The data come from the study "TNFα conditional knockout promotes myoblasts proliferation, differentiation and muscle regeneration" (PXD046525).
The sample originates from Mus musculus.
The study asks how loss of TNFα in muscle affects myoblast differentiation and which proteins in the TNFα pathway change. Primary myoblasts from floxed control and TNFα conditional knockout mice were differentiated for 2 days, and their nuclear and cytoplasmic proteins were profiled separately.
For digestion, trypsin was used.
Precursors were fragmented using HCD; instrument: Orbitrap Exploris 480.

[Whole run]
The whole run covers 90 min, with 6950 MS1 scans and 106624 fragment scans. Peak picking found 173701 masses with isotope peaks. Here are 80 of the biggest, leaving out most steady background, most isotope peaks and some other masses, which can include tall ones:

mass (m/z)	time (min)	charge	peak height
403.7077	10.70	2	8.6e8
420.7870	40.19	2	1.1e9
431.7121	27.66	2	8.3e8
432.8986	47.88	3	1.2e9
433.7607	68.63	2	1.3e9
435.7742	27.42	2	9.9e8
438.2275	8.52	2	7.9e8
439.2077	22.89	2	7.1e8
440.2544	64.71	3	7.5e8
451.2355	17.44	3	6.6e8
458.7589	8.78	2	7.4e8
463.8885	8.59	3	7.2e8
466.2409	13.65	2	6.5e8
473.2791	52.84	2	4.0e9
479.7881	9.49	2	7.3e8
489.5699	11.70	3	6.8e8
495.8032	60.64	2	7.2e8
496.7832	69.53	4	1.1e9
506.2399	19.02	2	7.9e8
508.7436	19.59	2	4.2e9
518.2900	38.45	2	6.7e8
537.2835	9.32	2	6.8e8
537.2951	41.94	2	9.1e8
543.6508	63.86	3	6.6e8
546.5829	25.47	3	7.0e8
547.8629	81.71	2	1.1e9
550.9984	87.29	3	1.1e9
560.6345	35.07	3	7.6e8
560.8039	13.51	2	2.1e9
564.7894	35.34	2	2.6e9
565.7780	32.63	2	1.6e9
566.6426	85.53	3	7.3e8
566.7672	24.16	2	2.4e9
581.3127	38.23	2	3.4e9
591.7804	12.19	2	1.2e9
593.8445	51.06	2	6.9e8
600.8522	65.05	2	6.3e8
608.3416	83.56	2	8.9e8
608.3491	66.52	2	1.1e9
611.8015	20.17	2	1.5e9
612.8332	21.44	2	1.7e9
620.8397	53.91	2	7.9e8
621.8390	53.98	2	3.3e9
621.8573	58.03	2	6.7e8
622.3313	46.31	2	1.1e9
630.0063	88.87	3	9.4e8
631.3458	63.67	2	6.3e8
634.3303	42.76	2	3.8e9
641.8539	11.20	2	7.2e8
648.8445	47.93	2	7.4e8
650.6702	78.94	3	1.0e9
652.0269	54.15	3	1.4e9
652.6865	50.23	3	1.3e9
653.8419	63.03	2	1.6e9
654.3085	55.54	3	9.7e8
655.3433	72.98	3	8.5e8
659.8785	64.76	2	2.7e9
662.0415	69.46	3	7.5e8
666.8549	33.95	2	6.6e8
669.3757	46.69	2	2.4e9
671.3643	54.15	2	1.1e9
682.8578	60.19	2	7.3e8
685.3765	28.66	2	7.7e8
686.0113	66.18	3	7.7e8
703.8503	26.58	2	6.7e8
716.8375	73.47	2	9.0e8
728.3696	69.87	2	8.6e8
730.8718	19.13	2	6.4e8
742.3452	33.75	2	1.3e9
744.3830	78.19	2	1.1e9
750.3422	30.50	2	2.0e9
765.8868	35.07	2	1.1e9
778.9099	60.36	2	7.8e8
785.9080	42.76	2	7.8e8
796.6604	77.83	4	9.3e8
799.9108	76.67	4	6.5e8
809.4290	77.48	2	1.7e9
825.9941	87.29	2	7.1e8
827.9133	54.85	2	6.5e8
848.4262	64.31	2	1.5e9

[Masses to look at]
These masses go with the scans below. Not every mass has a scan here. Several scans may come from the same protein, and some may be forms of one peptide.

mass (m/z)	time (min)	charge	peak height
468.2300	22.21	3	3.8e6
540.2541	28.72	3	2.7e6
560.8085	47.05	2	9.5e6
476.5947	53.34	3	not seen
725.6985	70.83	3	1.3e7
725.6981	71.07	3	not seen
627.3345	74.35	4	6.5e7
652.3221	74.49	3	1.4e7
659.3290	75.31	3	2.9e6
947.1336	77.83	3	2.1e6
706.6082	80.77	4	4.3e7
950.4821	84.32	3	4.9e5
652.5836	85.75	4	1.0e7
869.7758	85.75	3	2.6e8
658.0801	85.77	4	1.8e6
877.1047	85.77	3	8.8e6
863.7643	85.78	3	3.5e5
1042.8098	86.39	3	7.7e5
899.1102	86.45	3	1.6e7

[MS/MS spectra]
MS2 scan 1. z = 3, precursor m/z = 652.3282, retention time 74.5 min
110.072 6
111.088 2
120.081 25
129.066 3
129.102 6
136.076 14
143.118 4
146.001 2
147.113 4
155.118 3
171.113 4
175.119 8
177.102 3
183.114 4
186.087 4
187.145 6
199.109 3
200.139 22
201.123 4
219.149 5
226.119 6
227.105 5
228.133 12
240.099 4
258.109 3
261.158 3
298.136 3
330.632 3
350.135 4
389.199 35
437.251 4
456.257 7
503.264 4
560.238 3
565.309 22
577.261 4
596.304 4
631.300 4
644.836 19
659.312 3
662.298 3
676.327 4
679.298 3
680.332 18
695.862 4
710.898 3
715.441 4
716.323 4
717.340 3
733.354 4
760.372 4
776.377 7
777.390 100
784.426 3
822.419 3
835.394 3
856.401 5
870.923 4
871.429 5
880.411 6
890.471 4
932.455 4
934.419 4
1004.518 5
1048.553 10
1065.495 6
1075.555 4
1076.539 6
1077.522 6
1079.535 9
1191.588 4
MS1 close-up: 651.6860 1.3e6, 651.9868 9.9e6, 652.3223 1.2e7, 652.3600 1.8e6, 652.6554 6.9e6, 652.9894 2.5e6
Candidates:
- NLEGYVGFANLPN[+0.9840]QVYR (prob. 99%)
Protein: Septin-7 (Septin7, O55131)
Fragment matches: y6 (777.390), y6 2+ (389.199), imm F (120.081), a2 (200.139), y4 (565.309), y5 (680.332), imm Y (136.076), b2 (228.133), y1 (175.119), b8 (880.411), b10 (1065.495), y8 (1004.518), y9 (1075.555), b7-NH3 (716.323), b5 (577.261), y3 (437.251), int AN (186.087), y6-NH3 (760.372), b9-NH3 (934.419), int EGY (350.135), y7 (890.471), b7 (733.354), b6 (676.327), b6-NH3 (659.312), b5-NH3 (560.238)

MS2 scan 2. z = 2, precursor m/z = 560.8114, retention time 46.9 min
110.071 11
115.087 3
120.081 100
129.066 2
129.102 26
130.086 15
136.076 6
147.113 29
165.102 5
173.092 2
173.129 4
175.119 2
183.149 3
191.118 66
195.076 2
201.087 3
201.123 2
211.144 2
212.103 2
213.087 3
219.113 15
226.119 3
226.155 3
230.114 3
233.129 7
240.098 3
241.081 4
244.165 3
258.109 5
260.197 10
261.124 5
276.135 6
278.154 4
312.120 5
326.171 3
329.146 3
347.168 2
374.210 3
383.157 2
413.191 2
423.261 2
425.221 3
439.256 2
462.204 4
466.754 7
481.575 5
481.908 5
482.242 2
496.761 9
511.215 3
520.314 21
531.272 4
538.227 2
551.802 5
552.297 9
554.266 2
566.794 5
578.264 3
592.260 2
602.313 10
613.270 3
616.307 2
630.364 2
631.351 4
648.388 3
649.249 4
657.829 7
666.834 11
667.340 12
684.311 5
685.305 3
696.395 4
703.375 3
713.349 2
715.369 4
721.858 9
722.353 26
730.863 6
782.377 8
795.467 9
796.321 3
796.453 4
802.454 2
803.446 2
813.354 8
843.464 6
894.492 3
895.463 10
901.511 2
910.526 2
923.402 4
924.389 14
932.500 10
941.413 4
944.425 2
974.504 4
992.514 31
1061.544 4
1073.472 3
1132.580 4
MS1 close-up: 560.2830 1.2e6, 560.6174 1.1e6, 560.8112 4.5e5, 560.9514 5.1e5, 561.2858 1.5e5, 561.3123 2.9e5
Candidates:
- KPLDIEFMK (prob. 99%)
Protein: Septin-7 (Septin7, O55131)
Fragment matches: imm F (120.081), y8 (992.514), y1 (147.113), y1-H2O (129.102), y1-NH3 (130.086), y7 (895.463), precursor-NH3 2+ (552.297), y8 2+ (496.761), y6 (782.377), b7 (843.464), y2-NH3 (261.124), precursor-H2O 2+ (551.802), b8 (974.504), b6 (696.395), int PLDIEF (715.369), y2 (278.154), y3 (425.221), int PLD (326.171), b2 (226.155), y4 (554.266), int PLDI (439.256)

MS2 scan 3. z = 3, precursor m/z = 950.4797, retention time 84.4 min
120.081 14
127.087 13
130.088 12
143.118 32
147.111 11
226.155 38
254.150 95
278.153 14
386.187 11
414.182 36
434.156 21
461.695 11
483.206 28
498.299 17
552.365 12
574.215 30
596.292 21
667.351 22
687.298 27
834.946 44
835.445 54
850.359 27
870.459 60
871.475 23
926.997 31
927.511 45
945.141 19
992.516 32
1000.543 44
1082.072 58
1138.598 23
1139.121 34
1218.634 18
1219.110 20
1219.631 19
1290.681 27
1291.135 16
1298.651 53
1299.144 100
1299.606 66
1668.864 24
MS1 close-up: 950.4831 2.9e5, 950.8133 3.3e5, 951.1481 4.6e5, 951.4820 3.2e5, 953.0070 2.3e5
Compared with scan 2, this peptide measures about 1728.81 Da heavier. Shared peaks include that scan's y1, y2 and y8.
Candidates:
- [+26.0157]-VQC[+57.0215]C[+57.0215]LYFIAPSGHGLKPLDIEFMK (prob. 85%)
Protein: Septin-7 (Septin7, O55131)
Fragment matches: y22 2+ iso1 (1299.144), b2 (254.150), y16 2+ (870.459), y19 2+ (1082.072), y15 2+ iso1 (835.445), y22 2+ (1298.651), y15 2+ (834.946), y18 2+ (1000.543), a2 (226.155), b3 (414.182), y8 (992.516), y17 2+ (926.997), b4 (574.215), b6 (850.359), b5 (687.298), y15 (1668.864), y20 2+ (1138.598), y5 (667.351), int C[+57.0215]C[+57.0215]L (434.156), y21 2+ (1218.634), y2 (278.153), imm F (120.081), y1-NH3 (130.088), a3 (386.187), y1 (147.111)

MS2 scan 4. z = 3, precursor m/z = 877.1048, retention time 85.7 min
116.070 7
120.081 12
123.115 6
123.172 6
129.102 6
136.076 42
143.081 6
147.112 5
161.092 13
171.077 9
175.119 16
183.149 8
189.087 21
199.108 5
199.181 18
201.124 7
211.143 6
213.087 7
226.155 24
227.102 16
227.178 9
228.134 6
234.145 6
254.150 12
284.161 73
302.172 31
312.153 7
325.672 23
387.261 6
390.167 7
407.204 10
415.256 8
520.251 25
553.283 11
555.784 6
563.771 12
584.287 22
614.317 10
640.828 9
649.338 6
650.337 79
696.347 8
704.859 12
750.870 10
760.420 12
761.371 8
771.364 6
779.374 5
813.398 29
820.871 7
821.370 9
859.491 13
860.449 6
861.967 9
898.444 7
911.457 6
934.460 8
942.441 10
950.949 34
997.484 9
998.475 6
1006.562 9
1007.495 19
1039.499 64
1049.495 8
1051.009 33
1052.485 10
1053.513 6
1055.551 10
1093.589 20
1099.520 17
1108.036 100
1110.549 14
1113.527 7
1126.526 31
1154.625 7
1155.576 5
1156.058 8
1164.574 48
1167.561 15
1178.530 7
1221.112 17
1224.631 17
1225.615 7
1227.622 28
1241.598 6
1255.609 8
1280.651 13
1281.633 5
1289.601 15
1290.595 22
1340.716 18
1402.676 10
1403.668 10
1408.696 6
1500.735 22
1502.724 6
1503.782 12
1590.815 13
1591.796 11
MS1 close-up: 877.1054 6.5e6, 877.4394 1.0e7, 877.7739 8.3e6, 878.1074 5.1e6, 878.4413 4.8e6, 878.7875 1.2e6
Candidates:
- STLINSLFLTDLYSPEYPGPSHR + a sodium ion in place of a proton (+21.982 Da) (site open) (prob. 90%)
Protein: Septin-7 (Septin7, O55131)
Fragment matches: y19 2+ (1108.036), y6 (650.337), b3-H2O (284.161), y9 (1039.499), y20 2+ (1164.574), imm Y (136.076), y16 2+ (950.949), y18 2+ (1051.009), y10 (1126.526), b3 (302.172), y7 (813.398), b11 (1227.622), y9 2+ (520.251), y6 2+ (325.672), y11 iso1 (1290.595), b2 (189.087), y17 2+ (1007.495), b12 (1340.716), int LI-CO (199.181), y21 2+ (1221.112), y19-NH3 2+ (1099.520), y1 (175.119), int PE (227.102), y11 (1289.601), b14 (1590.815), a2 (161.092), b13 (1503.782), y10 2+ (563.771), imm F (120.081), y5 (553.283), y12 iso1 (1403.668), y8 (942.441), y7 2+ (407.204), y12 (1402.676), int LI (227.178), b2-H2O (171.077), y14 2+ iso1 (821.370), y20-NH3 2+ (1156.058), b4 (415.256), int SL (201.124), int PEY (390.167), y14 2+ (820.871), y17-H2O 2+ (998.475), int IN (228.134), a4 (387.261), y20-H2O 2+ (1155.576), int PE-CO (199.108)

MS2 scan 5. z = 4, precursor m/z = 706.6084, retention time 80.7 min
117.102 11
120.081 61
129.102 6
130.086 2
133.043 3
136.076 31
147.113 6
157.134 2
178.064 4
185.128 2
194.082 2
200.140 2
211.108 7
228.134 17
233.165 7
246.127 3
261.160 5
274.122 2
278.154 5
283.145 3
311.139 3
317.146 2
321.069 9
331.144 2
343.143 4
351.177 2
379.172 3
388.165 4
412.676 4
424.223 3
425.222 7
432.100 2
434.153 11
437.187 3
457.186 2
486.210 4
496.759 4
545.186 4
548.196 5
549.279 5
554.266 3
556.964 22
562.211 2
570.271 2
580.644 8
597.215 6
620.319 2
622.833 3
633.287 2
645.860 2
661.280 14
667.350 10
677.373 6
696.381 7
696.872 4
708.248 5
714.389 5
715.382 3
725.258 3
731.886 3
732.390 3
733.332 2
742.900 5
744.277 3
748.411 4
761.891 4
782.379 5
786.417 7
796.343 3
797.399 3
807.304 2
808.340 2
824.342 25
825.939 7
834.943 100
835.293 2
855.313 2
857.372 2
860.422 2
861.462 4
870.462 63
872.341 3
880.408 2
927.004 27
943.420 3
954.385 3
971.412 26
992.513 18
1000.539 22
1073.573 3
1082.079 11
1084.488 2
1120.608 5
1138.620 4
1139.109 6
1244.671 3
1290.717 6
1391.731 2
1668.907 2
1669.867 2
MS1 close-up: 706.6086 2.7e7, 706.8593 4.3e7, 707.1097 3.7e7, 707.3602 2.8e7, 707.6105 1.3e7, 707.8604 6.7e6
Against scan 3, the neutral mass is about 26.01 Da lighter. Shared peaks include that scan's y5, y8, y15 2+, y16 2+, y17 2+, y18 2+, y19 2+ and y20 2+. Shifted by that mass: that scan's b2 to 228.134, b3 to 388.165, b4 to 548.196, b5 to 661.280, b6 to 824.342.
Candidates:
- VQC[+57.0215]C[+57.0215]LYFIAPSGHGLKPLDIEFMK (prob. 99%)
Protein: Septin-7 (Septin7, O55131)
Fragment matches: y15 2+ (834.943), y16 2+ (870.462), imm F (120.081), imm Y (136.076), y17 2+ (927.004), b7 (971.412), b6 (824.342), y18 2+ (1000.539), y15 3+ (556.964), y8 (992.513), b2 (228.134), b5 (661.280), int C[+57.0215]C[+57.0215]L (434.153), y19 2+ (1082.079), y5 (667.350), int C[+57.0215]C[+57.0215] (321.069), y16 3+ (580.644), y14 2+ (786.417), y3 (425.222), int FI-CO (233.165), b2-NH3 (211.108), y15-H2O 2+ (825.939), y11 (1290.717), y1 (147.113), y1-H2O (129.102), int C[+57.0215]C[+57.0215]LY (597.215), y2 (278.154), y12 2+ (714.389), b4 (548.196), y13 2+ (742.900), int PSGHGL (549.279), y6 (782.379), y9 (1120.608), int FI (261.160), y16-H2O 2+ (861.462), y20 2+ (1138.620), b3 (388.165), y8 2+ (496.759), int YF (311.139), int YF-CO (283.145), a7 (943.420), int C[+57.0215]LY (437.187), y4 (554.266), a6 (796.343), imm C(cam) (133.043), int C[+57.0215]L-CO (246.127), int LYF (424.223), int PSGH (379.172), b7-NH3 (954.385), a5 (633.287), y1-NH3 (130.086), int C[+57.0215]L (274.122), int QC[+57.0215]C[+57.0215]L (562.211), b8 (1084.488), int IA-CO (157.134), int IA (185.128), y11 2+ (645.860), a2 (200.140)

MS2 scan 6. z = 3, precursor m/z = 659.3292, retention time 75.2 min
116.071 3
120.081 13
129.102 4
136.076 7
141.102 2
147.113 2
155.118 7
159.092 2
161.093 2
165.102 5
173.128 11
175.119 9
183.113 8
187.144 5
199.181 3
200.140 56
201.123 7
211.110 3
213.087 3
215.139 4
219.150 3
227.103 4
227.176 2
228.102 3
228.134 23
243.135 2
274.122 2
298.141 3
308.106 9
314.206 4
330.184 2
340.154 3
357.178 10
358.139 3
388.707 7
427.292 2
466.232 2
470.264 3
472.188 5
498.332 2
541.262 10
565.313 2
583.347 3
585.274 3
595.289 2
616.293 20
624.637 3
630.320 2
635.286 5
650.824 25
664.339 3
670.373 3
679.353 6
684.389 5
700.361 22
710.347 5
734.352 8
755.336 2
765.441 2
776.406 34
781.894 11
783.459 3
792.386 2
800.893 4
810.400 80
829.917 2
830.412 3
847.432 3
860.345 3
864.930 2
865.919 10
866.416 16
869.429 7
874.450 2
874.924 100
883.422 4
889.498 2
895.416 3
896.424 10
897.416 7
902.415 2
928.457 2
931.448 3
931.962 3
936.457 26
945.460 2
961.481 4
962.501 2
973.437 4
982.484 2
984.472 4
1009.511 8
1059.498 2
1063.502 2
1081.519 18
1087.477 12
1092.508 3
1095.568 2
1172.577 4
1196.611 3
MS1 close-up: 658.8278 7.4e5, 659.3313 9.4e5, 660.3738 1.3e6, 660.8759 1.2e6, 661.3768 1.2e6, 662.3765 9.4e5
Candidates: no confident match

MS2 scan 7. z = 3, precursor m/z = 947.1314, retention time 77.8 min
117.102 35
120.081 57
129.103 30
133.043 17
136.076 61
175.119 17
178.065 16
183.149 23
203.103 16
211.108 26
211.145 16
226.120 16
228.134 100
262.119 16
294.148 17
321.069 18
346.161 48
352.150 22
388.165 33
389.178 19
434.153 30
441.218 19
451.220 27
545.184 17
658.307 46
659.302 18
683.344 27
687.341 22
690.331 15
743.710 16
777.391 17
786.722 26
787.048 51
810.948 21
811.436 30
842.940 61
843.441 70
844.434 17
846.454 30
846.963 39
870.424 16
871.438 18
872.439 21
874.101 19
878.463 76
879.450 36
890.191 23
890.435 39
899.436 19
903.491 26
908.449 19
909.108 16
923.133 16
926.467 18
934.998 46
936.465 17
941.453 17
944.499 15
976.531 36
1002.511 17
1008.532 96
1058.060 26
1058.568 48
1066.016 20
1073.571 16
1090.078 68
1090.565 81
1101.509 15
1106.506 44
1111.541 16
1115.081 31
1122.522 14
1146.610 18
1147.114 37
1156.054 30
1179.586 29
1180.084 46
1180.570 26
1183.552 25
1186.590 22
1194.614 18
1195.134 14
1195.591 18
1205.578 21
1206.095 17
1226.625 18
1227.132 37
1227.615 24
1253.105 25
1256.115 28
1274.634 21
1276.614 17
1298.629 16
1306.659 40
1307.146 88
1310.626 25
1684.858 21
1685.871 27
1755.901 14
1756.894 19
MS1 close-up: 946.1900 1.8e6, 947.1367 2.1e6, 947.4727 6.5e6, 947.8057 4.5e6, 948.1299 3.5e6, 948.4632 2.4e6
Relative to scan 5, this peptide measures about 15.97 Da heavier. Shared peaks include that scan's b2 and b3. Shifted by that mass, divided by the ion's charge: scan 5's y15 2+ to 842.940, y16 2+ to 878.463, y17 2+ to 934.998, y18 2+ to 1008.532, y19 2+ to 1090.078.
Candidates:
- VQC[+57.0215]C[+57.0215]LYFIAPSGHGLKPLDIEFM[+15.9949]K (prob. 90%)
Protein: Septin-7 (Septin7, O55131)
Fragment matches: b2 (228.134), y18 2+ (1008.532), y16 2+ (878.463), y15 2+ iso1 (843.441), y19 2+ (1090.078), y15 2+ (842.940), imm Y (136.076), imm F (120.081), y17 2+ (934.998), y16-CH4SO 2+ iso1 (846.963), y20 2+ iso1 (1147.114), y21 2+ iso1 (1227.132), y18-CH4SO 2+ (976.531), b3 (388.165), int C[+57.0215]C[+57.0215]L (434.153), y1-H2O (129.103), y16-CH4SO 2+ (846.454), y5 (683.344), y15 iso1 (1685.871), b2-NH3 (211.108), y15 (1684.858), y16 iso1 (1756.894), y3 (441.218), y21 2+ (1226.625), y20 2+ (1146.610), y2 (294.148), precursor-NH3 3+ (941.453), imm C(cam) (133.043), y16 (1755.901)

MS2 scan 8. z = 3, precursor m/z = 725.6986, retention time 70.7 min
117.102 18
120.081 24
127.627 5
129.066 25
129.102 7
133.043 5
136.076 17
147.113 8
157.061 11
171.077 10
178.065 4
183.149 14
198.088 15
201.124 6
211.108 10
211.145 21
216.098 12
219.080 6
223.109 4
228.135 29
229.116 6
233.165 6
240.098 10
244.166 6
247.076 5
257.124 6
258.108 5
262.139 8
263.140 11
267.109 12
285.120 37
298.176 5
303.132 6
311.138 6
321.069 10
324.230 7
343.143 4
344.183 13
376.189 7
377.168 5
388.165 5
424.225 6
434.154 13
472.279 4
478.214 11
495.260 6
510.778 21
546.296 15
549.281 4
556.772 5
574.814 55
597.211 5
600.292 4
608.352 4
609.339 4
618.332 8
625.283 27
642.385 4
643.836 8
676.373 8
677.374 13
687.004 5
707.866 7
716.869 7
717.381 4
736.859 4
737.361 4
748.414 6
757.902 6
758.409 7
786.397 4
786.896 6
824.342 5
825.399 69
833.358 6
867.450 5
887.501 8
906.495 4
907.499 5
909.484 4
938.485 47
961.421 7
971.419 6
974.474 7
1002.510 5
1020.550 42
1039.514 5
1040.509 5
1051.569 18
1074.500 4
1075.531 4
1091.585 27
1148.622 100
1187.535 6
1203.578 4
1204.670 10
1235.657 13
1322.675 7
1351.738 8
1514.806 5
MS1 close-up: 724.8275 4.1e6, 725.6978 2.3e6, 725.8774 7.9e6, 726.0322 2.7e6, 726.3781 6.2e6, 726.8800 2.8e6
Compared with scan 5, this peptide measures about 648.33 Da lighter. Recurring here: that scan's b2, b3, b6 and b7. Shifted by that mass, divided by the ion's charge: scan 5's y8 to 344.183 (y3 here), y9 to 472.279 (y4 here), y11 to 642.385 (y6 here), y15 2+ to 510.778 (y10 2+ here), y16 2+ to 546.296 (y11 2+ here).
Candidates:
- VQC[+57.0215]C[+57.0215]LYFIAPSGHGLKPLD (prob. 99%)
Protein: Septin-7 (Septin7, O55131)
Fragment matches: y10 (1020.550), b2 (228.135), y11 (1091.585), imm F (120.081), y10 2+ (510.778), imm Y (136.076), y11 2+ (546.296), y3 (344.183), int C[+57.0215]C[+57.0215]L (434.154), y12 (1204.670), b2-NH3 (211.108), y13 (1351.738), y13 2+ (676.373), y17 2+ (974.474), y14 2+ iso1 (758.409), y14 2+ (757.902), y2-H2O (229.116), int LYF (424.225), b7 (971.419), int YFIA (495.260), b3 (388.165), imm C(cam) (133.043), y14 (1514.806), b6 (824.342), y4 (472.279), y6 (642.385), int PSGHGL (549.281)

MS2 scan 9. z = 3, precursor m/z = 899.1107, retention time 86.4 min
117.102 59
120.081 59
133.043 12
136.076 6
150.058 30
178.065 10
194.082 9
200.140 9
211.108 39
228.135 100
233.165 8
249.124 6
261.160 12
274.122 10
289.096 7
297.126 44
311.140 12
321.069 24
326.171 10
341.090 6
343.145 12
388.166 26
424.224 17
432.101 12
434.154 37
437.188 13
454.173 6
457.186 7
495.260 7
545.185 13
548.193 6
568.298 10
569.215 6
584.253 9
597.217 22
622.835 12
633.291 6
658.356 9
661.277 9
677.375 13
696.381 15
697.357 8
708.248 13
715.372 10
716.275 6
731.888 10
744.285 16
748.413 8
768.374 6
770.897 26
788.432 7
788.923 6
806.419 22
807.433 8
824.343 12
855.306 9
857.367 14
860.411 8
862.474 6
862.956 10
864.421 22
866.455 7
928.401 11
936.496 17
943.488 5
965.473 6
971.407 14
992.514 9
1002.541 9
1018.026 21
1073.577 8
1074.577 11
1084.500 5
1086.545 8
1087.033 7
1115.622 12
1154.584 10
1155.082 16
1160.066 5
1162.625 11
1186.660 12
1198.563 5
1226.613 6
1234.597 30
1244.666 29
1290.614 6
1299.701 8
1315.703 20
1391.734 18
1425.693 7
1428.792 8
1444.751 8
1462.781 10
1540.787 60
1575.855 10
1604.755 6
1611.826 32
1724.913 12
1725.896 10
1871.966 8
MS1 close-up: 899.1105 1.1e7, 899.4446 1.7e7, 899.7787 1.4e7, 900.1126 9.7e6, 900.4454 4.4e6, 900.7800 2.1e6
Against scan 5, the neutral mass is about 128.09 Da lighter. The peaks in common include that scan's b2, b3, b4, b5, b6, b7 and b8. Shifted by that mass: scan 5's y2 to 150.058 (y1 here), y3 to 297.126 (y2 here), y8 to 864.421 (y7 here), y9 to 992.514 (y8 here), y11 to 1162.625 (y10 here).
Candidates:
- VQC[+57.0215]C[+57.0215]LYFIAPSGHGLKPLDIEFM (prob. 99%)
Protein: Septin-7 (Septin7, O55131)
Fragment matches: b2 (228.135), y14 (1540.787), imm F (120.081), y2 (297.126), b2-NH3 (211.108), int C[+57.0215]C[+57.0215]L (434.154), y15 (1611.826), y1 (150.058), y21 2+ (1234.597), b3 (388.166), y14 2+ (770.897), int C[+57.0215]C[+57.0215] (321.069), y7 (864.421), y15 2+ (806.419), int C[+57.0215]C[+57.0215]LY (597.217), y18 2+ (1018.026), y17 2+ (936.496), int LYF (424.224), y20 2+ iso1 (1155.082), b7 (971.407), int C[+57.0215]LY (437.188), y16 (1724.913), b6 (824.343), imm C(cam) (133.043), int FI (261.160), int YF (311.140), y10 (1162.625), y19 2+ (1074.577), y16 2+ (862.956), int PLDIEF (715.372), int PLD (326.171), int PLDIE (568.298), int C[+57.0215]L (274.122), y20 2+ (1154.584), a2 (200.140), int C[+57.0215]LYF (584.253), y8 (992.514), b5 (661.277), y17 (1871.966), int FI-CO (233.165), int QC[+57.0215] (289.096), int YFIA (495.260), imm Y (136.076), b4 (548.193), b8 (1084.500)

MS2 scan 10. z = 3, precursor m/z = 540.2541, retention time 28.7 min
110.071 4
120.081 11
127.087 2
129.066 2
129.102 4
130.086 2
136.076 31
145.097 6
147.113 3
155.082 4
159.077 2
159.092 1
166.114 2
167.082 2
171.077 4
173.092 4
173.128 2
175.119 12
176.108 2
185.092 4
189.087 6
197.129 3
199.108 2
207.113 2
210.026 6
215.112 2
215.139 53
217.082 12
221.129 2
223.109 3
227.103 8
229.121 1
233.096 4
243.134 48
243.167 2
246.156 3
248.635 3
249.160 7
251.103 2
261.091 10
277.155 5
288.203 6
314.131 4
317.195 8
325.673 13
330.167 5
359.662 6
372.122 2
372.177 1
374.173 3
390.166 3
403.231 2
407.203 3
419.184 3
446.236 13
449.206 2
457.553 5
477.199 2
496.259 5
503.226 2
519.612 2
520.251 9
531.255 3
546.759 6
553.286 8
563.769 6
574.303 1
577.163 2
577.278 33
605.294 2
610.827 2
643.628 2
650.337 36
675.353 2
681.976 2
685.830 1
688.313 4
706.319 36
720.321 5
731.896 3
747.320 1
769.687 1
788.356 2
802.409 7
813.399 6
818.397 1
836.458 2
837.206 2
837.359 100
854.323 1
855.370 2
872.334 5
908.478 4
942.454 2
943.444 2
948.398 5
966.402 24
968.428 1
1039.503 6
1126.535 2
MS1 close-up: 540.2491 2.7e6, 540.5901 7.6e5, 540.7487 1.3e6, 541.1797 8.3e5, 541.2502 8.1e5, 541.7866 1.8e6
Against scan 4, the neutral mass is about 1010.55 Da lighter. The peaks in common include scan 4's y6 2+, y7, y7 2+, y8, y9, y9 2+, y10 and y10 2+. Shifted by that mass: that scan's b12 to 330.167 (b3 here).
Candidates:
- TDLYSPEYPGPSHR (prob. 99%)
Protein: Septin-7 (Septin7, O55131)
Fragment matches: y6 (650.337), imm Y (136.076), y6 2+ (325.673), b2 (217.082), y1 (175.119), y9 2+ (520.251), y5 (553.286), y10 2+ (563.769), y7 (813.399), y9 (1039.503), a2 (189.087), b3 (330.167), y4 (496.259), imm H (110.071), int PEY (390.166), y4 2+ (248.635), y7 2+ (407.203), y10 (1126.535), int YSPE (477.199), b7-H2O (788.356), y8 (942.454)

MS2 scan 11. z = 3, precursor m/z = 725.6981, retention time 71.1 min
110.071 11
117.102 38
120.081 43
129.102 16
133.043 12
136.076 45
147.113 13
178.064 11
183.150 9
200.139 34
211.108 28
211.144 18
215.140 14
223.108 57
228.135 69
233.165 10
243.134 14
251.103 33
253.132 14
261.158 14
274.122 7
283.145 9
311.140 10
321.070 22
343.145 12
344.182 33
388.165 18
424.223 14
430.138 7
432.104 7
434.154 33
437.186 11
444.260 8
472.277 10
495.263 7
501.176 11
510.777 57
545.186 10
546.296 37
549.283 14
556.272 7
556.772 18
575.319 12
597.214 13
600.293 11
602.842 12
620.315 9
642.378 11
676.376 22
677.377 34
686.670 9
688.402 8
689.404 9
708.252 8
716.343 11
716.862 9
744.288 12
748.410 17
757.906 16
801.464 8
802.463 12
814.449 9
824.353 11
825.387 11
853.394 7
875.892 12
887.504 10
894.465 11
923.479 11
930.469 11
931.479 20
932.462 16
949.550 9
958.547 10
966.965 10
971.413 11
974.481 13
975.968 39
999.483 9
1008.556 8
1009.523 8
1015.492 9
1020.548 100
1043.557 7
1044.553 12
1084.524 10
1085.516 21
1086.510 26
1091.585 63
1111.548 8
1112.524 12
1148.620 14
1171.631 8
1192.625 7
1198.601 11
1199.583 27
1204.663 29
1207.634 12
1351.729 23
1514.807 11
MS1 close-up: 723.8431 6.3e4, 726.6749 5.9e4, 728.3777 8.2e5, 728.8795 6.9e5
Same precursor as scan 8 and at about the same time. Shared peaks include scan 8's y11, y11 2+, y12, y13, y13 2+, y14, y14 2+ and y17 2+.
Candidates:
- VQC[+57.0215]C[+57.0215]LYFIAPSGHGLKPLD (prob. 99%)
Protein: Septin-7 (Septin7, O55131)
Fragment matches: y10 (1020.548), b2 (228.135), y11 (1091.585), y10 2+ (510.777), imm Y (136.076), imm F (120.081), y11 2+ (546.296), a2 (200.139), y3 (344.182), int C[+57.0215]C[+57.0215]L (434.154), y12 (1204.663), b2-NH3 (211.108), y13 (1351.729), y13 2+ (676.376), int C[+57.0215]C[+57.0215] (321.070), int PL (211.144), b3 (388.165), y14 2+ (757.906), int LYF (424.223), int FI (261.158), int PSGHGL (549.283), int C[+57.0215]C[+57.0215]LY (597.214), y17 2+ (974.481), y12 2+ (602.842), imm C(cam) (133.043), b7 (971.413), y14 (1514.807), y6 (642.378), imm H (110.071), y9 (923.479), int C[+57.0215]LY (437.186), b6 (824.353), y16 2+ (894.465), y4 (472.277), int YF (311.140), int FI-CO (233.165), int YF-CO (283.145), int PL-CO (183.150), y15 2+ (814.449), int YFIA (495.263), int C[+57.0215]L (274.122)

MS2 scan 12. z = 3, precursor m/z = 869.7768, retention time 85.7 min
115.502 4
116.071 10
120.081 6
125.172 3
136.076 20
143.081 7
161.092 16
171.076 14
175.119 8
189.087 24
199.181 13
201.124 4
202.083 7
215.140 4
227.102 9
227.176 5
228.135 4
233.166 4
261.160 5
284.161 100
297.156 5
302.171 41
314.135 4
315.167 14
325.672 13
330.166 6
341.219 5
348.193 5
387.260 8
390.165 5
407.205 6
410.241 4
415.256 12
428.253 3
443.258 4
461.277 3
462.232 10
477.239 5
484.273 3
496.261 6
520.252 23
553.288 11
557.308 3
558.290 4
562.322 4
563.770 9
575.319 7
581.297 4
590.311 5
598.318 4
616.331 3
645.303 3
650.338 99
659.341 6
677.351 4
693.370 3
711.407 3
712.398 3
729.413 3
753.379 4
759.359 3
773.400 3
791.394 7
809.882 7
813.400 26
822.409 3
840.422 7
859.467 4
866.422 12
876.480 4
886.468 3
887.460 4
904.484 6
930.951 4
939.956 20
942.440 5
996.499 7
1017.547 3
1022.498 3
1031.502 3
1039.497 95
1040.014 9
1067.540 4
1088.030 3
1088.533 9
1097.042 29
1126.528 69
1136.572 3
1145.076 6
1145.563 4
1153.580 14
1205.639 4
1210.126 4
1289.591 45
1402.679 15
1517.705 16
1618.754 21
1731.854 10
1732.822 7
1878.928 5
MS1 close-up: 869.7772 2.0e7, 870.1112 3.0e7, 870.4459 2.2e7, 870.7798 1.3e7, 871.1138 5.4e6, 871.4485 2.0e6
Compared with scan 4, the neutral mass is about 21.98 Da lighter. Shared peaks include scan 4's y7 2+, y8, y9, y9 2+, y10, y10 2+, y11 and y12. Shifted by that mass, divided by the ion's charge: that scan's b11 to 1205.639, y14 2+ to 809.882, y16 2+ to 939.956, y17 2+ to 996.499, y18 2+ to 1040.014.
Candidates:
- STLINSLFLTDLYSPEYPGPSHR (prob. 99%)
Protein: Septin-7 (Septin7, O55131)
Fragment matches: b3-H2O (284.161), y6 (650.338), y9 (1039.497), y10 (1126.528), y11 (1289.591), b3 (302.171), y19 2+ (1097.042), y7 (813.400), b2 (189.087), y9 2+ (520.252), y14 (1618.754), imm Y (136.076), y16 2+ (939.956), a2 (161.092), y13 (1517.705), y12 (1402.679), y20 2+ (1153.580), int INS (315.167), b2-H2O (171.076), y6 2+ (325.672), int LI-CO (199.181), b4 (415.256), y15 2+ (866.422), y5 (553.288), int NSLF (462.232), y15 (1731.854), int PE (227.102), y19-NH3 2+ (1088.533), y10 2+ (563.770), y18 2+ (1040.014), a4 (387.260), y1 (175.119), y14 2+ (809.882), y17 2+ (996.499), int NS (202.083), int LTD (330.166), y4 (496.261), y20-NH3 2+ (1145.076), imm F (120.081), y7 2+ (407.205), y8 (942.440), int INS-H2O (297.156), int SLF (348.193), int PEY (390.165), int LF (261.160), int LI (227.176), int LIN (341.219), y21 2+ (1210.126), b6-H2O (598.318), b8-NH3 (859.467), int SL (201.124), int IN (228.135), int SPE (314.135), int TL (215.140), y16-H2O 2+ (930.951), b11 (1205.639), b8 (876.480), int LF-CO (233.166), int LINS (428.253), y18-NH3 2+ (1031.502), y13 2+ (759.359), b6 (616.331), int SLFL (461.277), b7-H2O (711.407), y19-H2O 2+ (1088.030), y11 2+ (645.303), b7 (729.413)

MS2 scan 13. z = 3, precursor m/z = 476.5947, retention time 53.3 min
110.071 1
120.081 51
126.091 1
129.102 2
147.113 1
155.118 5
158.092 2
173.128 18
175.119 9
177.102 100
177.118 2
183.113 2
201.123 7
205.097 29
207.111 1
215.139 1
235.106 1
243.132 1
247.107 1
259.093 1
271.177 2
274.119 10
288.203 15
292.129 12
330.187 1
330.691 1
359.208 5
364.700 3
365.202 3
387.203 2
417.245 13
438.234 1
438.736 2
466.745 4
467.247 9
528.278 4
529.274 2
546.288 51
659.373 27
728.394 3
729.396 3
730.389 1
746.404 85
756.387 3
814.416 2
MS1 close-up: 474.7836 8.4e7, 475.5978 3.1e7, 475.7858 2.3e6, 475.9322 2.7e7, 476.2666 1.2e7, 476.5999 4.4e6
Candidates:
- QQLERNLEEIR (prob. 85%)
Fragment matches: y4 (546.288), y5 (659.373), y2 (288.203), y3 (417.245), y1 (175.119), y4-H2O (528.278), y6-NH3 (756.387), y2-NH3 (271.177), y1-NH3 (158.092), y5 2+ (330.187)

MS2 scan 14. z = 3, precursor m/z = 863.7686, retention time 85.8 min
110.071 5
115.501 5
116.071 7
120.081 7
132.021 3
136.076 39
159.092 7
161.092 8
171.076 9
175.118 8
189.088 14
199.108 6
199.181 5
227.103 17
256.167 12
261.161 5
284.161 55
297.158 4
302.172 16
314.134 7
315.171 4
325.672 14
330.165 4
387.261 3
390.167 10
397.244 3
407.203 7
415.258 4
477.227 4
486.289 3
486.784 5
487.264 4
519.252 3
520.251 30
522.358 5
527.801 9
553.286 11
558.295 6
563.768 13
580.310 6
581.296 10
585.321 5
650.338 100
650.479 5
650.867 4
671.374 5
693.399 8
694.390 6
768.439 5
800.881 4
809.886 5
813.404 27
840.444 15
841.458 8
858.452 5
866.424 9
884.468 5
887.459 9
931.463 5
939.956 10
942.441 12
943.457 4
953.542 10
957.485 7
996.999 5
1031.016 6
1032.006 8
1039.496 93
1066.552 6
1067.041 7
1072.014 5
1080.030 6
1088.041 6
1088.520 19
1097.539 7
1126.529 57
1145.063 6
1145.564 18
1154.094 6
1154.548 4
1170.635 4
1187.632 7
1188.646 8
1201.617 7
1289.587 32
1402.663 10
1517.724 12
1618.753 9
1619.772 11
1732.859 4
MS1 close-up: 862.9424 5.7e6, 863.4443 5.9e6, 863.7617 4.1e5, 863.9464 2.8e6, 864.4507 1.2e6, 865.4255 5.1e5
Against scan 12, this peptide measures about 18.02 Da lighter. Shared peaks include that scan's y10 2+, y11, y12, y13, y14, y14 2+, y15 2+ and y16 2+. Moved by the same mass, divided by the ion's charge: scan 12's b11 to 1187.632, y18 2+ to 1031.016, y19 2+ to 1088.041.
Candidates:
- STLINS[-18.0106]LFLTDLYSPEYPGPSHR (prob. 90%)
Protein: Septin-7 (Septin7, O55131)
Fragment matches: y6 (650.338), y9 (1039.496), y10 (1126.529), b3-H2O (284.161), imm Y (136.076), y11 (1289.587), y9 2+ (520.251), y7 (813.404), int PE (227.103), b3 (302.172), y6 2+ (325.672), b2 (189.088), y10 2+ (563.768), y8 (942.441), y13 (1517.724), y5 (553.286), y12 (1402.663), int PEY (390.167), b6-NH3 (581.296), b9-H2O (953.542), y16 2+ (939.956), y14 (1618.753), b2-H2O (171.076), y15 2+ (866.424), a2 (161.092), b7-H2O (693.399), b8-NH3 (841.458), y1 (175.118), imm F (120.081), b11 (1187.632), y7 2+ (407.203), int SPE (314.134), y18 2+ (1031.016), b6-H2O (580.310), y19 2+ (1088.041), b7-NH3 (694.390), int PE-CO (199.108), int LF (261.161), imm H (110.071), y14 2+ (809.886), y14-H2O 2+ (800.881), b4 (415.258), int INS[-18.0106] (297.158), int LTD (330.165), a4 (387.261), b4-H2O (397.244)

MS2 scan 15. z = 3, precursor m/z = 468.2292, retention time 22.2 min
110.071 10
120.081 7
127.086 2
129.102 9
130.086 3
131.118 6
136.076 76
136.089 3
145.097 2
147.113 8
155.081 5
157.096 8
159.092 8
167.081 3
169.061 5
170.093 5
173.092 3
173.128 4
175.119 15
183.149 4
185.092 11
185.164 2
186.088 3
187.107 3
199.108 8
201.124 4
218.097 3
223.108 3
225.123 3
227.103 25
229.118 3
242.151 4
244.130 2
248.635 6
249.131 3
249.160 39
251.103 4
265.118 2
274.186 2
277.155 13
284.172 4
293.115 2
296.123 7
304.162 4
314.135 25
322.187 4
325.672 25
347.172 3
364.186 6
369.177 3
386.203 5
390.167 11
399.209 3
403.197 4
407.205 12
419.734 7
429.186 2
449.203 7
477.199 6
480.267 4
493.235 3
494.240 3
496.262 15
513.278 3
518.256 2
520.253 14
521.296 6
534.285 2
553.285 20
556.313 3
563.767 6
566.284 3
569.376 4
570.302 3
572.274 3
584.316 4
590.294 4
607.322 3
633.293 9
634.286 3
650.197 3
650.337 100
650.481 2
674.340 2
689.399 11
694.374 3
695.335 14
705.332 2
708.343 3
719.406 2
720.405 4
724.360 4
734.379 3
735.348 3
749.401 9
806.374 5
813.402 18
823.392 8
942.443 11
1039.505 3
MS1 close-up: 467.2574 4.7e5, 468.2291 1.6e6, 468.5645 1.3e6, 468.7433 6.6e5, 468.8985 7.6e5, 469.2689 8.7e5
Compared with scan 10, the neutral mass is about 216.07 Da lighter. Shared peaks include that scan's y6, y6 2+, y7, y7 2+, y8, y9, y9 2+ and y10 2+.
Candidates:
- LYSPEYPGPSHR (prob. 99%)
Protein: Septin-7 (Septin7, O55131)
Fragment matches: y6 (650.337), imm Y (136.076), a2 (249.160), y6 2+ (325.672), int PE (227.103), int SPE (314.135), y5 (553.285), y7 (813.402), y1 (175.119), y4 (496.262), y9 2+ (520.253), b2 (277.155), y7 2+ (407.205), int PEY (390.167), y8 (942.443), int SP (185.092), imm H (110.071), int PE-CO (199.108), int SP-CO (157.096), int SPE-H2O (296.123), y4 2+ (248.635), int YSPE (477.199), b3 (364.186), y10 2+ (563.767), int PG (155.081), int YS (251.103), int YS-CO (223.108), int SP-H2O (167.081), y3 (399.209), b5-H2O (572.274), y9 (1039.505), y9 3+ (347.172), int EY (293.115), int PG-CO (127.086), int EY-CO (265.118)

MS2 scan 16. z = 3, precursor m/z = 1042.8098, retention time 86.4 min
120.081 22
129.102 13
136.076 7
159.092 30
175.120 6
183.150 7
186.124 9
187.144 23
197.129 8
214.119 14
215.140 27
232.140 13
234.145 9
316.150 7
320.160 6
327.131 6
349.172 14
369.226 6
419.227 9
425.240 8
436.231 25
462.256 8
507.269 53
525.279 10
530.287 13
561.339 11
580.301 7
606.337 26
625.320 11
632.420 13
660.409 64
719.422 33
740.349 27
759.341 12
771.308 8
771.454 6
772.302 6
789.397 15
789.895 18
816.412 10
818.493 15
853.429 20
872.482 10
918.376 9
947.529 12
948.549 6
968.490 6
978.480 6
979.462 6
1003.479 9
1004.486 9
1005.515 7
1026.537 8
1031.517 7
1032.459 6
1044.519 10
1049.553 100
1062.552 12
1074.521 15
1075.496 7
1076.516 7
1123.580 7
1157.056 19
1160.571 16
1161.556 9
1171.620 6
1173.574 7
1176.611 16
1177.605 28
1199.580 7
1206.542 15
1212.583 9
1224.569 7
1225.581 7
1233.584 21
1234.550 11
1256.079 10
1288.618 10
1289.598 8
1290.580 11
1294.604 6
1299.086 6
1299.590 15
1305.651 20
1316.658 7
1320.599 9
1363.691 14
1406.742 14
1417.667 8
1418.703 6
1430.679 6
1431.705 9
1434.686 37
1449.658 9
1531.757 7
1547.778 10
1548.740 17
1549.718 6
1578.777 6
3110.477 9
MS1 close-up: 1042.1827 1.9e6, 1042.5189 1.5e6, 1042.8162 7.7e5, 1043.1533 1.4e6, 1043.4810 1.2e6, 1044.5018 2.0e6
Candidates:
- TIVDTPGFGDAVDNSNC[+57.0215]WQPVIDYIDSK (prob. 90%)
Protein: Septin-7 (Septin7, O55131)
Fragment matches: y9 (1049.553), imm W (159.092), y10 (1177.605), y6 (740.349), b2 (215.140), a2 (187.144), imm F (120.081), y7 (853.429), y10-NH3 (1160.571), b11 (1074.521), y23 2+ iso1 (1299.590), y11 (1363.691), y3 (349.172), y1-H2O (129.102), b5 (530.287), y5 (625.320), y23-NH3 2+ (1290.580), b13 (1288.618), y9 2+ (525.279), b10 iso1 (1004.486), b10 (1003.479), y2 (234.145), b2-H2O (197.129), y4 (462.256), int PVID (425.240), y10-H2O 2+ (580.301), int VDT (316.150), imm Y (136.076), b12 (1173.574), y23 2+ (1299.086)

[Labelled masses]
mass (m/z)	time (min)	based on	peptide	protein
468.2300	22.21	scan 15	LYSPEYPGPSHR	Septin7
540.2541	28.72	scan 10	TDLYSPEYPGPSHR	Septin7
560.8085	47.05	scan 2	KPLDIEFMK	Septin7
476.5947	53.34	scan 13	QQLERNLEEIR	-
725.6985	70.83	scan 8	VQC[+57.0215]C[+57.0215]LYFIAPSGHGLKPLD	Septin7
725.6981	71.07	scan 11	VQC[+57.0215]C[+57.0215]LYFIAPSGHGLKPLD	Septin7
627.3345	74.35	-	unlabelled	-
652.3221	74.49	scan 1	NLEGYVGFANLPN[+0.9840]QVYR	Septin7
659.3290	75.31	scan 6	unlabelled	-
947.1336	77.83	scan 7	VQC[+57.0215]C[+57.0215]LYFIAPSGHGLKPLDIEFM[+15.9949]K	Septin7
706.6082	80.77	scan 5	VQC[+57.0215]C[+57.0215]LYFIAPSGHGLKPLDIEFMK	Septin7
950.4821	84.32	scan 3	[+26.0157]-VQC[+57.0215]C[+57.0215]LYFIAPSGHGLKPLDIEFMK	Septin7
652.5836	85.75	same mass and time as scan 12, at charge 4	STLINSLFLTDLYSPEYPGPSHR	Septin7
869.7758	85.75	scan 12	STLINSLFLTDLYSPEYPGPSHR	Septin7
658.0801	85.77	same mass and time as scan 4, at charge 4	STLINSLFLTDLYSPEYPGPSHR with a sodium ion in place of a proton (+21.982 Da) (unlocalised)	Septin7
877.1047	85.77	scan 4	STLINSLFLTDLYSPEYPGPSHR and a sodium ion in place of a proton (+21.982 Da), position not fixed by the fragments	Septin7
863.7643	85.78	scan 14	STLINS[-18.0106]LFLTDLYSPEYPGPSHR	Septin7
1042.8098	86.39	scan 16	TIVDTPGFGDAVDNSNC[+57.0215]WQPVIDYIDSK	Septin7
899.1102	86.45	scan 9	VQC[+57.0215]C[+57.0215]LYFIAPSGHGLKPLDIEFM	Septin7

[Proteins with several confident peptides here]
- Scans 1, 2, 3, 4, 5, 7, 8, 9, 10, 11, 12, 14, 15 and 16: 9 peptides of Septin-7 (Septin7, O55131). These scans cover residues 25-41, 63-85, 109-136 and 157-180 of its 436 residues.